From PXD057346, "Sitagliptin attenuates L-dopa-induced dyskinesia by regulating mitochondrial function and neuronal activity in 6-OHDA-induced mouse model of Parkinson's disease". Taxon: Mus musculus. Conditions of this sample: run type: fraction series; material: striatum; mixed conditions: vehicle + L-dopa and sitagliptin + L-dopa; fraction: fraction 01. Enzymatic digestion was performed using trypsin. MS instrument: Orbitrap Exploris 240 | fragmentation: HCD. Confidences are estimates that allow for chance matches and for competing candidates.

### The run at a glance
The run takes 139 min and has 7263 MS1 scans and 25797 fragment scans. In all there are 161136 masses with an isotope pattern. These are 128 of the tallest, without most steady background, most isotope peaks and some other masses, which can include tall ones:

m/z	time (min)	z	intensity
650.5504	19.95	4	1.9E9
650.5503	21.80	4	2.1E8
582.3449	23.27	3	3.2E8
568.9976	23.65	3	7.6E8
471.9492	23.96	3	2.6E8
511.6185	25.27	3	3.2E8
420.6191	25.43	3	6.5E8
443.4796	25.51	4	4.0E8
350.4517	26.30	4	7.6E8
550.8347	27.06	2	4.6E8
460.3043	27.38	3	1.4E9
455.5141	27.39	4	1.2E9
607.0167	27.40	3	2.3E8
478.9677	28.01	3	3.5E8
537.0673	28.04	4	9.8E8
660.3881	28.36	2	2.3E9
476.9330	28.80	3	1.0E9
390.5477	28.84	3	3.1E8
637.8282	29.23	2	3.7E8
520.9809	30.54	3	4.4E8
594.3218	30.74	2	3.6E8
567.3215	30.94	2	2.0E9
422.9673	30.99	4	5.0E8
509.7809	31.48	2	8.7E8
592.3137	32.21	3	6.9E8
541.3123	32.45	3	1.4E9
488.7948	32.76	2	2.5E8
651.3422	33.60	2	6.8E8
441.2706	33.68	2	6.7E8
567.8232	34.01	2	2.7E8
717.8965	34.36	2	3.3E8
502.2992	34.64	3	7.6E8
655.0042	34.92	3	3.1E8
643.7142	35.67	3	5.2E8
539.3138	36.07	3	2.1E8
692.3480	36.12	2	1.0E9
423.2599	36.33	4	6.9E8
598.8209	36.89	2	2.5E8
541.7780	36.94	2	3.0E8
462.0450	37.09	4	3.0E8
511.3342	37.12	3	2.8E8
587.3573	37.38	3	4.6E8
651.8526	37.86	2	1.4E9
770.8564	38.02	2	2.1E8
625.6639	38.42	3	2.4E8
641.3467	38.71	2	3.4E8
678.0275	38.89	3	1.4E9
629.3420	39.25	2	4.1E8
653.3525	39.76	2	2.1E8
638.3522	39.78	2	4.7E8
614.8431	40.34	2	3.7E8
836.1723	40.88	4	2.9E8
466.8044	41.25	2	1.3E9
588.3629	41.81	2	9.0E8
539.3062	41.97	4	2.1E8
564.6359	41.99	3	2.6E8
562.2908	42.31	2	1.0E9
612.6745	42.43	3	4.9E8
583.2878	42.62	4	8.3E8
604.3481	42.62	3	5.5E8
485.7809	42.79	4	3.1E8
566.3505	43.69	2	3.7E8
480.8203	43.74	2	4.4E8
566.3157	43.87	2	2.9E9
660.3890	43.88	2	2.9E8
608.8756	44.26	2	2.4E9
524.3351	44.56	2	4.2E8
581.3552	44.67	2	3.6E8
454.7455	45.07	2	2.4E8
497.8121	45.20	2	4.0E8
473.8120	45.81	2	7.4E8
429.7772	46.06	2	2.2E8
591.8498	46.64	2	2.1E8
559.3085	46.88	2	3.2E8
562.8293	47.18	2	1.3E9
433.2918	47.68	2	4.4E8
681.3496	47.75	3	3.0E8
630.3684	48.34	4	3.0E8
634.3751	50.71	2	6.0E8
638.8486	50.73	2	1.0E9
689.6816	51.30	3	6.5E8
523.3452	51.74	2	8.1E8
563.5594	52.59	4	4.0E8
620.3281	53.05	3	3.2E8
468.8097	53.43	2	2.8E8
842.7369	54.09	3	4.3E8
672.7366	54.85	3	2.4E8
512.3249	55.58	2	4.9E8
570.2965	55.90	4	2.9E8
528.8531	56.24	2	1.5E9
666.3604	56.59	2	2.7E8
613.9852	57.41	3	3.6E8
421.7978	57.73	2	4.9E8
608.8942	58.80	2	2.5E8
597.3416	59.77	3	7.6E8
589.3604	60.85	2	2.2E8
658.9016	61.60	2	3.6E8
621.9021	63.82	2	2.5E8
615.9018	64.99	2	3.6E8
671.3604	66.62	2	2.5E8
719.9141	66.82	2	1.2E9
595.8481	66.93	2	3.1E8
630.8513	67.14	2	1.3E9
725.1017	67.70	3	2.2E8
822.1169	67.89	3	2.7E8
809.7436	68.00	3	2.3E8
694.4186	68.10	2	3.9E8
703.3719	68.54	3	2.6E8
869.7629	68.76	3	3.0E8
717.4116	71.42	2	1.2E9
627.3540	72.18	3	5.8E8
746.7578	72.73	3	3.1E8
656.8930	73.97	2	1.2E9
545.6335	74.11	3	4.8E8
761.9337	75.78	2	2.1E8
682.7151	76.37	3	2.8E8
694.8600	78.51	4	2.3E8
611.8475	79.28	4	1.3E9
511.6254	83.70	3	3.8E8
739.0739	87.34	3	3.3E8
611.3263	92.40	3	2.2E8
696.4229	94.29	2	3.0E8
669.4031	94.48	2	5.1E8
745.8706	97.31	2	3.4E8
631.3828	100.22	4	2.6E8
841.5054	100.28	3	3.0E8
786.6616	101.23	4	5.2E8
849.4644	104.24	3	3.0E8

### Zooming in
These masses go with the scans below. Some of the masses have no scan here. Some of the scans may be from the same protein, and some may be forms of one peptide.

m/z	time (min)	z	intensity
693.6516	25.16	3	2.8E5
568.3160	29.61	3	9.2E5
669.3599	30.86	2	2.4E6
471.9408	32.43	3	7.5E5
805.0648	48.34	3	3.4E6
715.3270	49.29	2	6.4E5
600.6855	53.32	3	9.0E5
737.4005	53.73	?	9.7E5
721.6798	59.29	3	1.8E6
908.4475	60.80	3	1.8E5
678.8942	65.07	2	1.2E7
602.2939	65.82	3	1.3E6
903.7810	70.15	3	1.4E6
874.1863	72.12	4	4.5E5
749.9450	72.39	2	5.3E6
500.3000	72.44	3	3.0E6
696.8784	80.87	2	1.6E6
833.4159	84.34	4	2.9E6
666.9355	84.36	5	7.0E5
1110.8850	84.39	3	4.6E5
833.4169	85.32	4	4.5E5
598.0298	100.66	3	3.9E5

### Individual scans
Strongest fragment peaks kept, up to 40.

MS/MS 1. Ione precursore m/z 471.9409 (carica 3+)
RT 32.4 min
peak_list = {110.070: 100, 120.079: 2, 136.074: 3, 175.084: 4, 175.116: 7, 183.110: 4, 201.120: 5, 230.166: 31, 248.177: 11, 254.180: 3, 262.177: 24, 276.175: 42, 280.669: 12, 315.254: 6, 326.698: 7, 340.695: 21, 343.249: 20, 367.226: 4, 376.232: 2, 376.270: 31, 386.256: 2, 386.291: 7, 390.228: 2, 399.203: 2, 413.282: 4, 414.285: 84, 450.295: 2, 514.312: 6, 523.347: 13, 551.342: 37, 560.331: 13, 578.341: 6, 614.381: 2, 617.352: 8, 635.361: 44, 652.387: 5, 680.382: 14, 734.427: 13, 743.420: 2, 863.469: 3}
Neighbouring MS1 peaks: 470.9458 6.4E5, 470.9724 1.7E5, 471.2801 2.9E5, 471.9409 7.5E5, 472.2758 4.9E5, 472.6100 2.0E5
Assignment: [TMT6plex]-LAHEVGW[Oxidation]K[TMT6plex]
Conf.: 0.90
Source protein: Large ribosomal subunit protein uL13 (Rpl13a, P19253)
Fragment annotation: 376.270 [y1]; 578.341 [y2]; 635.361 [y3]; 734.427 [y4]; 863.469 [y5]; 343.249 [b1]; 414.285 [b2]; 551.342 [b3]; 276.175 [b3^2+]; 680.382 [b4]; 340.695 [b4^2+]; 390.228 [b5^2+]; 560.331 [y2-18]; 617.352 [y3-18]; 315.254 [a1]; 386.291 [a2]; 523.347 [a3]; 652.387 [a4]; 110.070 [imm(H)]; 230.166 [cleaved tag]

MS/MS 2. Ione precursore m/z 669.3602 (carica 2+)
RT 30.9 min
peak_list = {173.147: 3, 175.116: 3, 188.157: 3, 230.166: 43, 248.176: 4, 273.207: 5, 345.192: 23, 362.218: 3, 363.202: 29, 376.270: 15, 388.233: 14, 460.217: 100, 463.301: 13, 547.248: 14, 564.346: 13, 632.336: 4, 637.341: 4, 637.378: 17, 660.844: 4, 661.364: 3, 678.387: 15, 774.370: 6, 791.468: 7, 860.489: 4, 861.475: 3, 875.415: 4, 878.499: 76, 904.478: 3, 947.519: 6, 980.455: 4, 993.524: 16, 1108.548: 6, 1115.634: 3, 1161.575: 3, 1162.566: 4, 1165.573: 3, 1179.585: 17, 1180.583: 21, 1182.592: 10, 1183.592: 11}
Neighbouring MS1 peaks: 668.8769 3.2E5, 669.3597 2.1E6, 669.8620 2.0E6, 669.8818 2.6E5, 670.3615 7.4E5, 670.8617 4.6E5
Assignment: [TMT6plex]-DN[Deamidated]SINTSK[TMT6plex]
Conf.: 0.99
Source protein: Versican core protein (Vcan, Q62059)
Fragment annotation: 376.270 [y1]; 463.301 [y2]; 564.346 [y3]; 678.387 [y4]; 791.468 [y5]; 878.499 [y6]; 993.524 [y7]; 345.192 [b1]; 460.217 [b2]; 547.248 [b3]; 774.370 [b5]; 875.415 [b6]; 661.364 [y4-17]; 860.489 [y6-18]; 861.475 [y6-17]; 660.844 [precursor-17^2+]; 230.166 [cleaved tag]

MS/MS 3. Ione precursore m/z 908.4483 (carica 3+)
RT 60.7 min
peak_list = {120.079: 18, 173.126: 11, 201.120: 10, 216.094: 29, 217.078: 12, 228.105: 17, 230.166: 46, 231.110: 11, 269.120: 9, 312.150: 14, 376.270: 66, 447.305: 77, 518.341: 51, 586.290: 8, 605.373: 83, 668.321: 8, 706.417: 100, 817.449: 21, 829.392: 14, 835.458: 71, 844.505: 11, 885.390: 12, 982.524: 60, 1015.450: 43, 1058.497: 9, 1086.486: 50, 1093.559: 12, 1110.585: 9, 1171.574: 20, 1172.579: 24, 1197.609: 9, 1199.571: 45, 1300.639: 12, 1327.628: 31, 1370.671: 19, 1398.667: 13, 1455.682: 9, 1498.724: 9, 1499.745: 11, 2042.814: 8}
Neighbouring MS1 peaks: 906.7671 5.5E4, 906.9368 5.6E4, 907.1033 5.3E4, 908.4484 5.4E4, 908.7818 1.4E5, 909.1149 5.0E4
Assignment: LSELDDRADALQAGASQFETSAAK[TMT6plex]
Conf.: 0.99
Source protein: Vesicle-associated membrane protein 2 (Vamp2, P63044) (or a close relative)
Fragment annotation: 376.270 [y1]; 447.305 [y2]; 518.341 [y3]; 605.373 [y4]; 706.417 [y5]; 835.458 [y6]; 982.524 [y7]; 1110.585 [y8]; 1197.609 [y9]; 201.120 [b2]; 829.392 [b7]; 1015.450 [b9]; 1086.486 [b10]; 1199.571 [b11]; 1327.628 [b12]; 1398.667 [b13]; 1455.682 [b14]; 817.449 [y6-18]; 1093.559 [y8-17]; 312.150 [b3-18]; 173.126 [a2]; 1058.497 [a10]; 1171.574 [a11]; 1370.671 [a13]; 216.094 [int(SQ)]; 217.078 [int(SE)]; 120.079 [imm(F)]; 230.166 [cleaved tag]; 1172.579 [a11 iso1]

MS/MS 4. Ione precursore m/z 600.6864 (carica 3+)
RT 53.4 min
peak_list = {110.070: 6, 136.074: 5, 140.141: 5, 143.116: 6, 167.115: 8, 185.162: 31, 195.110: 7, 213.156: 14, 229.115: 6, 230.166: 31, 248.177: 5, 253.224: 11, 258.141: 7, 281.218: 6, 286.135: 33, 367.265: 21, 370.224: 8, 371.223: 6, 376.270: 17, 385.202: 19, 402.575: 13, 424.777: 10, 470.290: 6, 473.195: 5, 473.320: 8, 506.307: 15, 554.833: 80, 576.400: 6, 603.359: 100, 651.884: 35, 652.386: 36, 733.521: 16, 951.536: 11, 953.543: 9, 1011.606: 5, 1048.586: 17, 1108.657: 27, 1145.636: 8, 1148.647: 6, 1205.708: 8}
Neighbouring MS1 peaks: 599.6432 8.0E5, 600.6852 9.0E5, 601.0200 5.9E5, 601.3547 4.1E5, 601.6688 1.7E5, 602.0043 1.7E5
Assignment: VLDGIPPPYDK[TMT6plex]K[TMT6plex]
Conf.: 0.99
Source protein: Large ribosomal subunit protein uL13 (Rpl13a, P19253)
Fragment annotation: 376.270 [y1]; 733.521 [y2]; 367.265 [y2^2+]; 424.777 [y3^2+]; 1011.606 [y4]; 506.307 [y4^2+]; 1108.657 [y5]; 554.833 [y5^2+]; 1205.708 [y6]; 603.359 [y6^2+]; 651.884 [y7^2+]; 213.156 [b2]; 385.202 [b4]; 185.162 [a2]; 167.115 [int(PP-28)]; 195.110 [int(PP)]; 229.115 [int(LD)]; 286.135 [int(LDG)]; 473.195 [int(PPYD)]; 136.074 [imm(Y)]; 230.166 [cleaved tag]; 652.386 [y7^2+ iso1]

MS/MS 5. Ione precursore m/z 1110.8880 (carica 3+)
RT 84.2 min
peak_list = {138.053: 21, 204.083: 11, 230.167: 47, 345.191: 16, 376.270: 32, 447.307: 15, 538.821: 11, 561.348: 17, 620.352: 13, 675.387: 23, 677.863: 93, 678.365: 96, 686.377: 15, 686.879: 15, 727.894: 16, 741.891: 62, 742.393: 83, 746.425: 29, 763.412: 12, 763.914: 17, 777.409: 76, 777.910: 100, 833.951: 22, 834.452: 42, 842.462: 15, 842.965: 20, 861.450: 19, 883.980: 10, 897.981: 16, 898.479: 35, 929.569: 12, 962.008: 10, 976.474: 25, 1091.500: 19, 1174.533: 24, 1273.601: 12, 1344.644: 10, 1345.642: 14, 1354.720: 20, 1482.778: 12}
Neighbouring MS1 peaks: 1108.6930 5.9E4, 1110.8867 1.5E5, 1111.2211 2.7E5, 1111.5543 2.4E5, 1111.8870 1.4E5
Assignment: [TMT6plex]-DVK[TMT6plex]QFYDQALQQAVM[Oxidation]DDDANNAK[TMT6plex]
Conf.: 0.99
Source protein: CD81 antigen (Cd81, P35762)
Fragment annotation: 376.270 [y1]; 447.307 [y2]; 561.348 [y3]; 675.387 [y4]; 746.425 [y5]; 861.450 [y6]; 976.474 [y7]; 1091.500 [y8]; 345.191 [b1]; 929.569 [b4]; 538.821 [b5^2+]; 620.352 [b6^2+]; 1354.720 [b7]; 677.863 [b7^2+]; 1482.778 [b8]; 741.891 [b8^2+]; 777.409 [b9^2+]; 833.951 [b10^2+]; 897.981 [b11^2+]; 962.008 [b12^2+]; 1174.533 [y9-64]; 1273.601 [y10-64]; 1344.644 [y11-64]; 230.167 [cleaved tag]; 678.365 [b7^2+ iso1]; 742.393 [b8^2+ iso1]; 777.910 [b9^2+ iso1]; 834.452 [b10^2+ iso1]; 1345.642 [y11-64 iso1]

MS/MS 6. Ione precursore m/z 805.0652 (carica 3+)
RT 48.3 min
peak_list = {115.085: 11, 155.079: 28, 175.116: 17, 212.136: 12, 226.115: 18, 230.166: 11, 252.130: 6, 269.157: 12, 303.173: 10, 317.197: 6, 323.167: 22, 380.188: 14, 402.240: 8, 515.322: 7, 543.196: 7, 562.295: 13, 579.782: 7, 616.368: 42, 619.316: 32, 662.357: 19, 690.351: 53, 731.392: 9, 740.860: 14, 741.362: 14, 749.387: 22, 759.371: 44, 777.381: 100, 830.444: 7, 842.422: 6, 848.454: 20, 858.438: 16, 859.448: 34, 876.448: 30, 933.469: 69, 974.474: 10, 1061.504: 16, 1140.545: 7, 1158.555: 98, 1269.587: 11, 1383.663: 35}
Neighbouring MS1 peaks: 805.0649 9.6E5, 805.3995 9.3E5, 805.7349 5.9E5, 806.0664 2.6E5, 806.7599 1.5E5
Assignment: [TMT6plex]-SSGTGASVGPPQPSDQDTLVQR
Conf.: 0.99
Source protein: PDZ and LIM domain protein 5 (Pdlim5, Q8CI51)
Fragment annotation: 175.116 [y1]; 303.173 [y2]; 402.240 [y3]; 515.322 [y4]; 616.368 [y5]; 731.392 [y6]; 859.448 [y7]; 974.474 [y8]; 1061.504 [y9]; 1158.555 [y10]; 579.782 [y10^2+]; 1383.663 [y12]; 740.860 [y13^2+]; 317.197 [b1]; 562.295 [b4]; 619.316 [b5]; 690.351 [b6]; 777.381 [b7]; 876.448 [b8]; 933.469 [b9]; 842.422 [y7-17]; 1140.545 [y10-18]; 1269.587 [y11-17]; 759.371 [b7-18]; 858.438 [b8-18]; 662.357 [a6]; 749.387 [a7]; 848.454 [a8]; 155.079 [int(GP)]; 226.115 [int(PQ)]; 252.130 [int(GPP)]; 323.167 [int(PPQ)]; 380.188 [int(GPPQ)]; 543.196 [int(PSDQD)]; 230.166 [cleaved tag]; 741.362 [y13^2+ iso1]

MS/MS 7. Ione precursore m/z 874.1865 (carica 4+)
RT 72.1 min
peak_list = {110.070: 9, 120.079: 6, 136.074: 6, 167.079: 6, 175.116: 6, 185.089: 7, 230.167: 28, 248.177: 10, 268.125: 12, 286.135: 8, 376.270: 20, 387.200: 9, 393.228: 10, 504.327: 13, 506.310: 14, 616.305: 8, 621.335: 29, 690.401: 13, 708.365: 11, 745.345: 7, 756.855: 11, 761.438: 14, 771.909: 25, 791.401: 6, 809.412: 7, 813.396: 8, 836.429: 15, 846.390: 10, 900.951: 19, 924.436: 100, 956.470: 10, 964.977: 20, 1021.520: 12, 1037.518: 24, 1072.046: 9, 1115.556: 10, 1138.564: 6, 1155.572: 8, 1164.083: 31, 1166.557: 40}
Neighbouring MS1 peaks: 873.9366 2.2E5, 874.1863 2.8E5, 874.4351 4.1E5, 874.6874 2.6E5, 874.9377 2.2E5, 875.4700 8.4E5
Assignment: [TMT6plex]-YIDSTDLEPSTLQEEPVRYHEAWQK[TMT6plex] selected as M+1
Conf.: 0.99
Source protein: CTP synthase 1 (Ctps1, P70698)
Fragment annotation: 376.270 [y1]; 504.327 [y2]; 690.401 [y3]; 761.438 [y4]; 771.909 [y10^2+]; 836.429 [y11^2+]; 900.951 [y12^2+]; 964.977 [y13^2+]; 1021.520 [y14^2+]; 1072.046 [y15^2+]; 1115.556 [y16^2+]; 1164.083 [y17^2+]; 393.228 [b1]; 506.310 [b2]; 621.335 [b3]; 708.365 [b4]; 809.412 [b5]; 924.436 [b6]; 1037.518 [b7]; 1166.557 [b8]; 956.470 [y13-17^2+]; 1155.572 [y17-17^2+]; 791.401 [b5-18]; 1138.564 [a8]; 167.079 [int(PS-18)]; 185.089 [int(PS)]; 268.125 [int(PST-18)]; 286.135 [int(PST)]; 110.070 [imm(H)]; 136.074 [imm(Y)]; 230.167 [cleaved tag]

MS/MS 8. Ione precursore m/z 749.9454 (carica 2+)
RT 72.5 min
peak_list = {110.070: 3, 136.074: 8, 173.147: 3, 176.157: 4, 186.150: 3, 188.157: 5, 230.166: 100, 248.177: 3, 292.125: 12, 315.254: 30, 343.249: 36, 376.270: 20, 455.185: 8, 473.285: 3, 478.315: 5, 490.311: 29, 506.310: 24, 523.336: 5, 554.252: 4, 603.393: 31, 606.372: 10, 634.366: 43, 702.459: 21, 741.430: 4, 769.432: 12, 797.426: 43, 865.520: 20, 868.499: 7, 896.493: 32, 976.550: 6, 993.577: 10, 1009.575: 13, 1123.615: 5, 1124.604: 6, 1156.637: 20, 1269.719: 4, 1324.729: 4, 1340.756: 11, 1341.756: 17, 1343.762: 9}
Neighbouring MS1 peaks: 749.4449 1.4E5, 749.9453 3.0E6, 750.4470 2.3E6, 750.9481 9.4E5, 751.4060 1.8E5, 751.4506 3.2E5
Assignment: [TMT6plex]-IYQYVINK[TMT6plex]
Conf.: 0.99
Source protein: CTP synthase 1 (Ctps1, P70698)
Fragment annotation: 376.270 [y1]; 490.311 [y2]; 603.393 [y3]; 702.459 [y4]; 865.520 [y5]; 993.577 [y6]; 1156.637 [y7]; 343.249 [b1]; 506.310 [b2]; 634.366 [b3]; 797.426 [b4]; 896.493 [b5]; 1009.575 [b6]; 1123.615 [b7]; 473.285 [y2-17]; 976.550 [y6-17]; 315.254 [a1]; 478.315 [a2]; 606.372 [a3]; 769.432 [a4]; 868.499 [a5]; 741.430 [precursor-17^2+]; 292.125 [int(YQ)]; 455.185 [int(YQY)]; 554.252 [int(YQYV)]; 136.074 [imm(Y)]; 230.166 [cleaved tag]

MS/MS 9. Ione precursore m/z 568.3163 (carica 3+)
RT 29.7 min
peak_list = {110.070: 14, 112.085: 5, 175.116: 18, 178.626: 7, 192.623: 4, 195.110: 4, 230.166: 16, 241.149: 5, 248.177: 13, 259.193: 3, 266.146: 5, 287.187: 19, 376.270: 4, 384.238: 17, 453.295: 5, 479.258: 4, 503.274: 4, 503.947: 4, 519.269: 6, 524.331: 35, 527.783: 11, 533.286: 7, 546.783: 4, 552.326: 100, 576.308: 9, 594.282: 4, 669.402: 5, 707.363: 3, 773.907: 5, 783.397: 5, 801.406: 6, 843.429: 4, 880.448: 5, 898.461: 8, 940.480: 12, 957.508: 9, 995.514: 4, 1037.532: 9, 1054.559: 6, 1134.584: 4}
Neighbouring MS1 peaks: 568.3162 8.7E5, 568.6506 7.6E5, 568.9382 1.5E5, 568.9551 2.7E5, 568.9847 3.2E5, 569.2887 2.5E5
Assignment: [TMT6plex]-GPPAPPPNLTSNRR
Conf.: 0.90
Source protein: Vesicle-associated membrane protein 2 (Vamp2, P63044)
Fragment annotation: 175.116 [y1]; 957.508 [y8]; 479.258 [y8^2+]; 1054.559 [y9]; 527.783 [y9^2+]; 576.308 [y10^2+]; 287.187 [b1]; 384.238 [b2]; 552.326 [b4]; 843.429 [y7-17]; 940.480 [y8-17]; 1037.532 [y9-17]; 519.269 [y9-17^2+]; 1134.584 [y10-17]; 259.193 [a1]; 453.295 [a3]; 524.331 [a4]; 195.110 [int(PP)]; 266.146 [int(PPA)]; 112.085 [imm(R-17)]; 230.166 [cleaved tag]

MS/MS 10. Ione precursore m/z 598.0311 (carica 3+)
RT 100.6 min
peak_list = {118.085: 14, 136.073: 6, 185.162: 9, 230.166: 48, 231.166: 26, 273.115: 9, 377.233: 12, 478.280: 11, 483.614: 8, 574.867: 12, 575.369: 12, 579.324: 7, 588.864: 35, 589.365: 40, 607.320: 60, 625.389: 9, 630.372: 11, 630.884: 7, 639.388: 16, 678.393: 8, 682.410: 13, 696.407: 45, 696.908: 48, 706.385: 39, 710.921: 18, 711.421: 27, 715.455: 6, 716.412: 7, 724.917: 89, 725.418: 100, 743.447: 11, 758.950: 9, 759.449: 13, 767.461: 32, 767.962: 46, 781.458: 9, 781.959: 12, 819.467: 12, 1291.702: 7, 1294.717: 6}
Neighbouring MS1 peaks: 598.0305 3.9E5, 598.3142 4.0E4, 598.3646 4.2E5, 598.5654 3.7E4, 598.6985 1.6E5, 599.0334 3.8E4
Assignment: [TMT6plex]-FTEVLK[TMT6plex]TNGLLV
Conf.: 0.99
Source protein: Large ribosomal subunit protein uL13 (Rpl13a, P19253)
Fragment annotation: 118.085 [y1]; 231.166 [y2]; 377.233 [b1]; 478.280 [b2]; 607.320 [b3]; 706.385 [b4]; 819.467 [b5]; 588.864 [b6^2+]; 639.388 [b7^2+]; 696.407 [b8^2+]; 724.917 [b9^2+]; 781.458 [b10^2+]; 579.324 [a3]; 678.393 [a4]; 273.115 [int(TNG)]; 230.166 [cleaved tag]; 589.365 [b6^2+ iso1]; 696.908 [b8^2+ iso1]; 725.418 [b9^2+ iso1]; 781.959 [b10^2+ iso1]

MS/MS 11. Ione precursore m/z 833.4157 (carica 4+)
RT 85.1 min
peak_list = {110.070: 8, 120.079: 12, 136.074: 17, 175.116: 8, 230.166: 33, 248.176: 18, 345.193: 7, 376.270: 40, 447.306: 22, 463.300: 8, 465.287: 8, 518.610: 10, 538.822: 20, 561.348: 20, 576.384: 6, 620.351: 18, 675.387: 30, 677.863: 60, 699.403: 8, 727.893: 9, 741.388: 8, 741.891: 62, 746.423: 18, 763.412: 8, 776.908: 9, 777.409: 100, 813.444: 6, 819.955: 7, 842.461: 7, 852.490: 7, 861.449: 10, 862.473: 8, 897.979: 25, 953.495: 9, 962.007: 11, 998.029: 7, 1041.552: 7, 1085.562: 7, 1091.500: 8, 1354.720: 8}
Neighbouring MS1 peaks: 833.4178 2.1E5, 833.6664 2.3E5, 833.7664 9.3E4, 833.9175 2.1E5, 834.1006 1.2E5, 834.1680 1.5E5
The same neutral mass as scan 5, at another charge. The peaks in common include scan 5's b12^2+, y1, y2, y3, y4, y5, y6 and y8.
Assignment: [TMT6plex]-DVK[TMT6plex]QFYDQALQQAVM[Oxidation]DDDANNAK[TMT6plex]
Conf.: 0.99
Source protein: CD81 antigen (Cd81, P35762)
Fragment annotation: 376.270 [y1]; 447.306 [y2]; 561.348 [y3]; 675.387 [y4]; 746.423 [y5]; 861.449 [y6]; 1091.500 [y8]; 345.193 [b1]; 465.287 [b4^2+]; 538.822 [b5^2+]; 620.351 [b6^2+]; 1354.720 [b7]; 677.863 [b7^2+]; 741.891 [b8^2+]; 777.409 [b9^2+]; 897.979 [b11^2+]; 962.007 [b12^2+]; 953.495 [b12-17^2+]; 120.079 [imm(F)]; 136.074 [imm(Y)]; 230.166 [cleaved tag]

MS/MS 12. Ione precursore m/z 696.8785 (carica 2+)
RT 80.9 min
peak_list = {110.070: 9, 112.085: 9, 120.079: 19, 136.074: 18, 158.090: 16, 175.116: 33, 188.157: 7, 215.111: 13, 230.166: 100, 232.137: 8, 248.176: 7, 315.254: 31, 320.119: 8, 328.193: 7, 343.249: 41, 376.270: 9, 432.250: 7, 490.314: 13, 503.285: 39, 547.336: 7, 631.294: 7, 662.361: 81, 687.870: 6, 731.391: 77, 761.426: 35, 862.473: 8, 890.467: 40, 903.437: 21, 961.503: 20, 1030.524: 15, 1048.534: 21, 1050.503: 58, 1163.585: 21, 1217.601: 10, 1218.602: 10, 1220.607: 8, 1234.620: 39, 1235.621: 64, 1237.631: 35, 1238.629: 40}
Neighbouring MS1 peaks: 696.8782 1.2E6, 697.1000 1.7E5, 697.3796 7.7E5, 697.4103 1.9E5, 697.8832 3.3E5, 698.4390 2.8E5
Assignment: [TMT6plex]-LFGDVEASLGR
Conf.: 0.99
Source protein: Conserved oligomeric Golgi complex subunit 8 (Cog8, Q9JJA2)
Fragment annotation: 175.116 [y1]; 232.137 [y2]; 432.250 [y4]; 503.285 [y5]; 731.391 [y7]; 903.437 [y9]; 1050.503 [y10]; 343.249 [b1]; 490.314 [b2]; 547.336 [b3]; 662.361 [b4]; 761.426 [b5]; 890.467 [b6]; 961.503 [b7]; 1048.534 [b8]; 158.090 [y1-17]; 215.111 [y2-17]; 328.193 [y3-17]; 1030.524 [b8-18]; 315.254 [a1]; 862.473 [a6]; 687.870 [precursor-18^2+]; 320.119 [int(FGD)]; 112.085 [imm(R-17)]; 120.079 [imm(F)]; 230.166 [cleaved tag]

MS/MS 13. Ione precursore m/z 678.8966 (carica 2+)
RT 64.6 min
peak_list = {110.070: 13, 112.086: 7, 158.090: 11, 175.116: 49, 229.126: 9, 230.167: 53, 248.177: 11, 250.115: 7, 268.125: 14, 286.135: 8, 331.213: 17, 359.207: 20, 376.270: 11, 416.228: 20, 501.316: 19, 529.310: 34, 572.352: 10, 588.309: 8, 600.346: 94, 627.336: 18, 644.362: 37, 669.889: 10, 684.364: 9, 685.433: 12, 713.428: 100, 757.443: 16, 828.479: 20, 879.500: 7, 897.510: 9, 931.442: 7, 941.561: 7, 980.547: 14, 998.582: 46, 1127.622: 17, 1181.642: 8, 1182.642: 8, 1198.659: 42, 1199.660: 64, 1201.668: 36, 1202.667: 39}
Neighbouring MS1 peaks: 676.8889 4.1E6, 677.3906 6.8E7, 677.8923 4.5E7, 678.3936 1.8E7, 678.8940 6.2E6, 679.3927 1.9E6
Assignment: [TMT6plex]-EGLALPSTLAR
Conf.: 0.99
Source protein: Replication factor C subunit 3 (Rfc3, Q8R323)
Fragment annotation: 175.116 [y1]; 644.362 [y6]; 757.443 [y7]; 828.479 [y8]; 941.561 [y9]; 998.582 [y10]; 359.207 [b1]; 416.228 [b2]; 529.310 [b3]; 600.346 [b4]; 713.428 [b5]; 897.510 [b7]; 158.090 [y1-17]; 229.126 [y2-17]; 627.336 [y6-17]; 879.500 [b7-18]; 980.547 [b8-18]; 331.213 [a1]; 501.316 [a3]; 572.352 [a4]; 685.433 [a5]; 669.889 [precursor-18^2+]; 268.125 [int(PST-18)]; 286.135 [int(PST)]; 112.086 [imm(R-17)]; 230.167 [cleaved tag]

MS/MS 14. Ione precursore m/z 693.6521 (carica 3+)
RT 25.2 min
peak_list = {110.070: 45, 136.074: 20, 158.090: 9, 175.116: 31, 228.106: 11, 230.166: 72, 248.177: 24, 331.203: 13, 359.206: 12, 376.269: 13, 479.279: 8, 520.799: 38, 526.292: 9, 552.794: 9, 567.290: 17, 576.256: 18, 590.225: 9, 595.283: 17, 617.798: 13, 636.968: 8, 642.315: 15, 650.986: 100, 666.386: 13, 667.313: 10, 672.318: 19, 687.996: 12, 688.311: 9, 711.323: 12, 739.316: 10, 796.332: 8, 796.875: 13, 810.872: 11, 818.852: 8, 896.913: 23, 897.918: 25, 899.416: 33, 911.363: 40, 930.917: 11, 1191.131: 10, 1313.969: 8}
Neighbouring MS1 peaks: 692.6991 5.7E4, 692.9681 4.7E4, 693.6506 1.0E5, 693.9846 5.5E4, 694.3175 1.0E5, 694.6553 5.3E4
Assignment: [TMT6plex]-EGC[Carbamidomethyl]YGDM[Oxidation]M[Oxidation]GK[TMT6plex]EGVR
Conf.: 0.99
Source protein: Versican core protein (Vcan, Q62059)
Fragment annotation: 175.116 [y1]; 331.203 [y3]; 642.315 [y9^2+]; 359.206 [b1]; 576.256 [b3]; 739.316 [b4]; 796.332 [b5]; 911.363 [b6]; 158.090 [y1-17]; 711.323 [a4]; 672.318 [precursor-64^3+]; 136.074 [imm(Y)]; 230.166 [cleaved tag]

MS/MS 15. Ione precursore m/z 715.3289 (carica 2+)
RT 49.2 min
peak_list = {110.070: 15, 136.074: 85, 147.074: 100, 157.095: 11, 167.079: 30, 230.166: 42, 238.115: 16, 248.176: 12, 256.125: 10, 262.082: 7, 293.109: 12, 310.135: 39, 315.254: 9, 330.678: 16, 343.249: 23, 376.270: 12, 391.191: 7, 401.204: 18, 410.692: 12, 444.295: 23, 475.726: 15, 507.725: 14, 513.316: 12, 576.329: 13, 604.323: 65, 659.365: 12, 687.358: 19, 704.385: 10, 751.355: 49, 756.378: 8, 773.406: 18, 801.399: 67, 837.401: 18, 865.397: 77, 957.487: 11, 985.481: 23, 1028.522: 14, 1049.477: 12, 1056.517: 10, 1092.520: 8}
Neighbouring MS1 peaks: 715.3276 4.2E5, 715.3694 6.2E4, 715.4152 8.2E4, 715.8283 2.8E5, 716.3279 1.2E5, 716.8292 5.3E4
Assignment: [TMT6plex]-ITC[Carbamidomethyl]M[Oxidation]NPSAYQ
Conf.: 0.99
Source protein: Versican core protein (Vcan, Q62059)
Fragment annotation: 147.074 [y1]; 310.135 [y2]; 343.249 [b1]; 444.295 [b2]; 604.323 [b3]; 751.355 [b4]; 865.397 [b5]; 1049.477 [b7]; 293.109 [y2-17]; 687.358 [b4-64]; 801.399 [b5-64]; 985.481 [b7-64]; 1056.517 [b8-64]; 315.254 [a1]; 576.329 [a3]; 837.401 [a5]; 238.115 [int(PSA-18)]; 256.125 [int(PSA)]; 262.082 [int(TC[Carbamidomethyl])]; 136.074 [imm(Y)]; 230.166 [cleaved tag]

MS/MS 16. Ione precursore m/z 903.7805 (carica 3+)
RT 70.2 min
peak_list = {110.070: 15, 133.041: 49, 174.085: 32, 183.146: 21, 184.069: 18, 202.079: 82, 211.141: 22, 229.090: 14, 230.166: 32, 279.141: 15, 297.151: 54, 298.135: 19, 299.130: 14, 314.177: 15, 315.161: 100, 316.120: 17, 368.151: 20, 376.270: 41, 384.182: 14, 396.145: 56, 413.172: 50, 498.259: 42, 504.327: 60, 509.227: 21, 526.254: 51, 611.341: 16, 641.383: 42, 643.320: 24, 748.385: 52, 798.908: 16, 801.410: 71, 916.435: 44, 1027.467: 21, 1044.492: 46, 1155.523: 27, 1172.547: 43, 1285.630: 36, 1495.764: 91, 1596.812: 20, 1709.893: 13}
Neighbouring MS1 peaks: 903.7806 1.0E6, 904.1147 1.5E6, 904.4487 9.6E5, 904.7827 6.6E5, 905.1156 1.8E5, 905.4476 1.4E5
Assignment: NSLC[Carbamidomethyl]PSGGNILTPLLQQDC[Carbamidomethyl]HQK[TMT6plex]
Conf.: 0.99
Source protein: CD81 antigen (Cd81, P35762)
Fragment annotation: 376.270 [y1]; 504.327 [y2]; 641.383 [y3]; 801.410 [y4]; 916.435 [y5]; 1044.492 [y6]; 1172.547 [y7]; 1285.630 [y8]; 643.320 [y8^2+]; 1495.764 [y10]; 748.385 [y10^2+]; 1596.812 [y11]; 798.908 [y11^2+]; 1709.893 [y12]; 202.079 [b2]; 315.161 [b3]; 1027.467 [y6-17]; 1155.523 [y7-17]; 184.069 [b2-18]; 297.151 [b3-18]; 298.135 [b3-17]; 174.085 [a2]; 183.146 [int(PL-28)]; 211.141 [int(PL)]; 229.090 [int(GGN)]; 299.130 [int(PSGG)]; 316.120 [int(SGGN)]; 413.172 [int(PSGGN)]; 526.254 [int(PSGGNI)]; 110.070 [imm(H)]; 133.041 [imm(C(cam))]; 230.166 [cleaved tag]

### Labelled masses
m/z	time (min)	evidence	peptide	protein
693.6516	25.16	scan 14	[TMT6plex]-EGC[Carbamidomethyl]YGDM[Oxidation]M[Oxidation]GK[TMT6plex]EGVR	Vcan
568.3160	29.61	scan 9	[TMT6plex]-GPPAPPPNLTSNRR	Vamp2
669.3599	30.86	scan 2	[TMT6plex]-DN[Deamidated]SINTSK[TMT6plex]	Vcan
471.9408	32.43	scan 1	[TMT6plex]-LAHEVGW[Oxidation]K[TMT6plex]	Rpl13a
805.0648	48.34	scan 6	[TMT6plex]-SSGTGASVGPPQPSDQDTLVQR	Pdlim5
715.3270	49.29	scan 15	[TMT6plex]-ITC[Carbamidomethyl]M[Oxidation]NPSAYQ	Vcan
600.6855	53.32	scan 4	VLDGIPPPYDK[TMT6plex]K[TMT6plex]	Rpl13a
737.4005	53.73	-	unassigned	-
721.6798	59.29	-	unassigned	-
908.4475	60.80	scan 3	LSELDDRADALQAGASQFETSAAK[TMT6plex]	Vamp2 (or a close relative)
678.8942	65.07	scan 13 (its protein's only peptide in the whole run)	[TMT6plex]-EGLALPSTLAR	Rfc3 (rests on one peptide)
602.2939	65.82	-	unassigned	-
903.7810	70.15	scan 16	NSLC[Carbamidomethyl]PSGGNILTPLLQQDC[Carbamidomethyl]HQK[TMT6plex]	Cd81
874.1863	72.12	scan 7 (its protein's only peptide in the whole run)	[TMT6plex]-YIDSTDLEPSTLQEEPVRYHEAWQK[TMT6plex] selected as M+1	Ctps1 (rests on one peptide)
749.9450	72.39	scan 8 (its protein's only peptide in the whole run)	[TMT6plex]-IYQYVINK[TMT6plex]	Ctps1 (rests on one peptide)
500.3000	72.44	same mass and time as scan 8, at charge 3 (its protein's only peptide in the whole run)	[TMT6plex]-IYQYVINK[TMT6plex]	Ctps1 (rests on one peptide)
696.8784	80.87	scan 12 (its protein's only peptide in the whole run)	[TMT6plex]-LFGDVEASLGR	Cog8 (rests on one peptide)
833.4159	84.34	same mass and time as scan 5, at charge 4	[TMT6plex]-DVK[TMT6plex]QFYDQALQQAVM[Oxidation]DDDANNAK[TMT6plex]	Cd81
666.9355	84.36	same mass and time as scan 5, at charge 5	[TMT6plex]-DVK[TMT6plex]QFYDQALQQAVM[Oxidation]DDDANNAK[TMT6plex]	Cd81
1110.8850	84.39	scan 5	[TMT6plex]-DVK[TMT6plex]QFYDQALQQAVM[Oxidation]DDDANNAK[TMT6plex]	Cd81
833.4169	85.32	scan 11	[TMT6plex]-DVK[TMT6plex]QFYDQALQQAVM[Oxidation]DDDANNAK[TMT6plex]	Cd81
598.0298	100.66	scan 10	[TMT6plex]-FTEVLK[TMT6plex]TNGLLV	Rpl13a

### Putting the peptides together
- Scans 1, 4 and 10: 3 peptides of Large ribosomal subunit protein uL13 (Rpl13a, P19253). These scans cover residues 104-115, 141-148 and 192-203 of its 203 residues.
- Scans 2, 14 and 15: 3 peptides of Versican core protein (Vcan, Q62059). These scans cover residues 215-228, 3312-3321 and 3337-3344 of its 3357 residues.
- Scans 3 and 9: 2 peptides of Vesicle-associated membrane protein 2 (Vamp2, P63044). These scans cover residues 18-31 and 60-83 of its 116 residues. 1 of the peptides could also come from a close relative.
- Scans 5, 11 and 16: 2 peptides of CD81 antigen (Cd81, P35762). These scans cover residues 122-144 and 172-193 of its 236 residues.
- Scans 7 and 8: 2 peptides of CTP synthase 1 (Ctps1, P70698). These scans cover residues 93-100 and 336-360 of its 591 residues.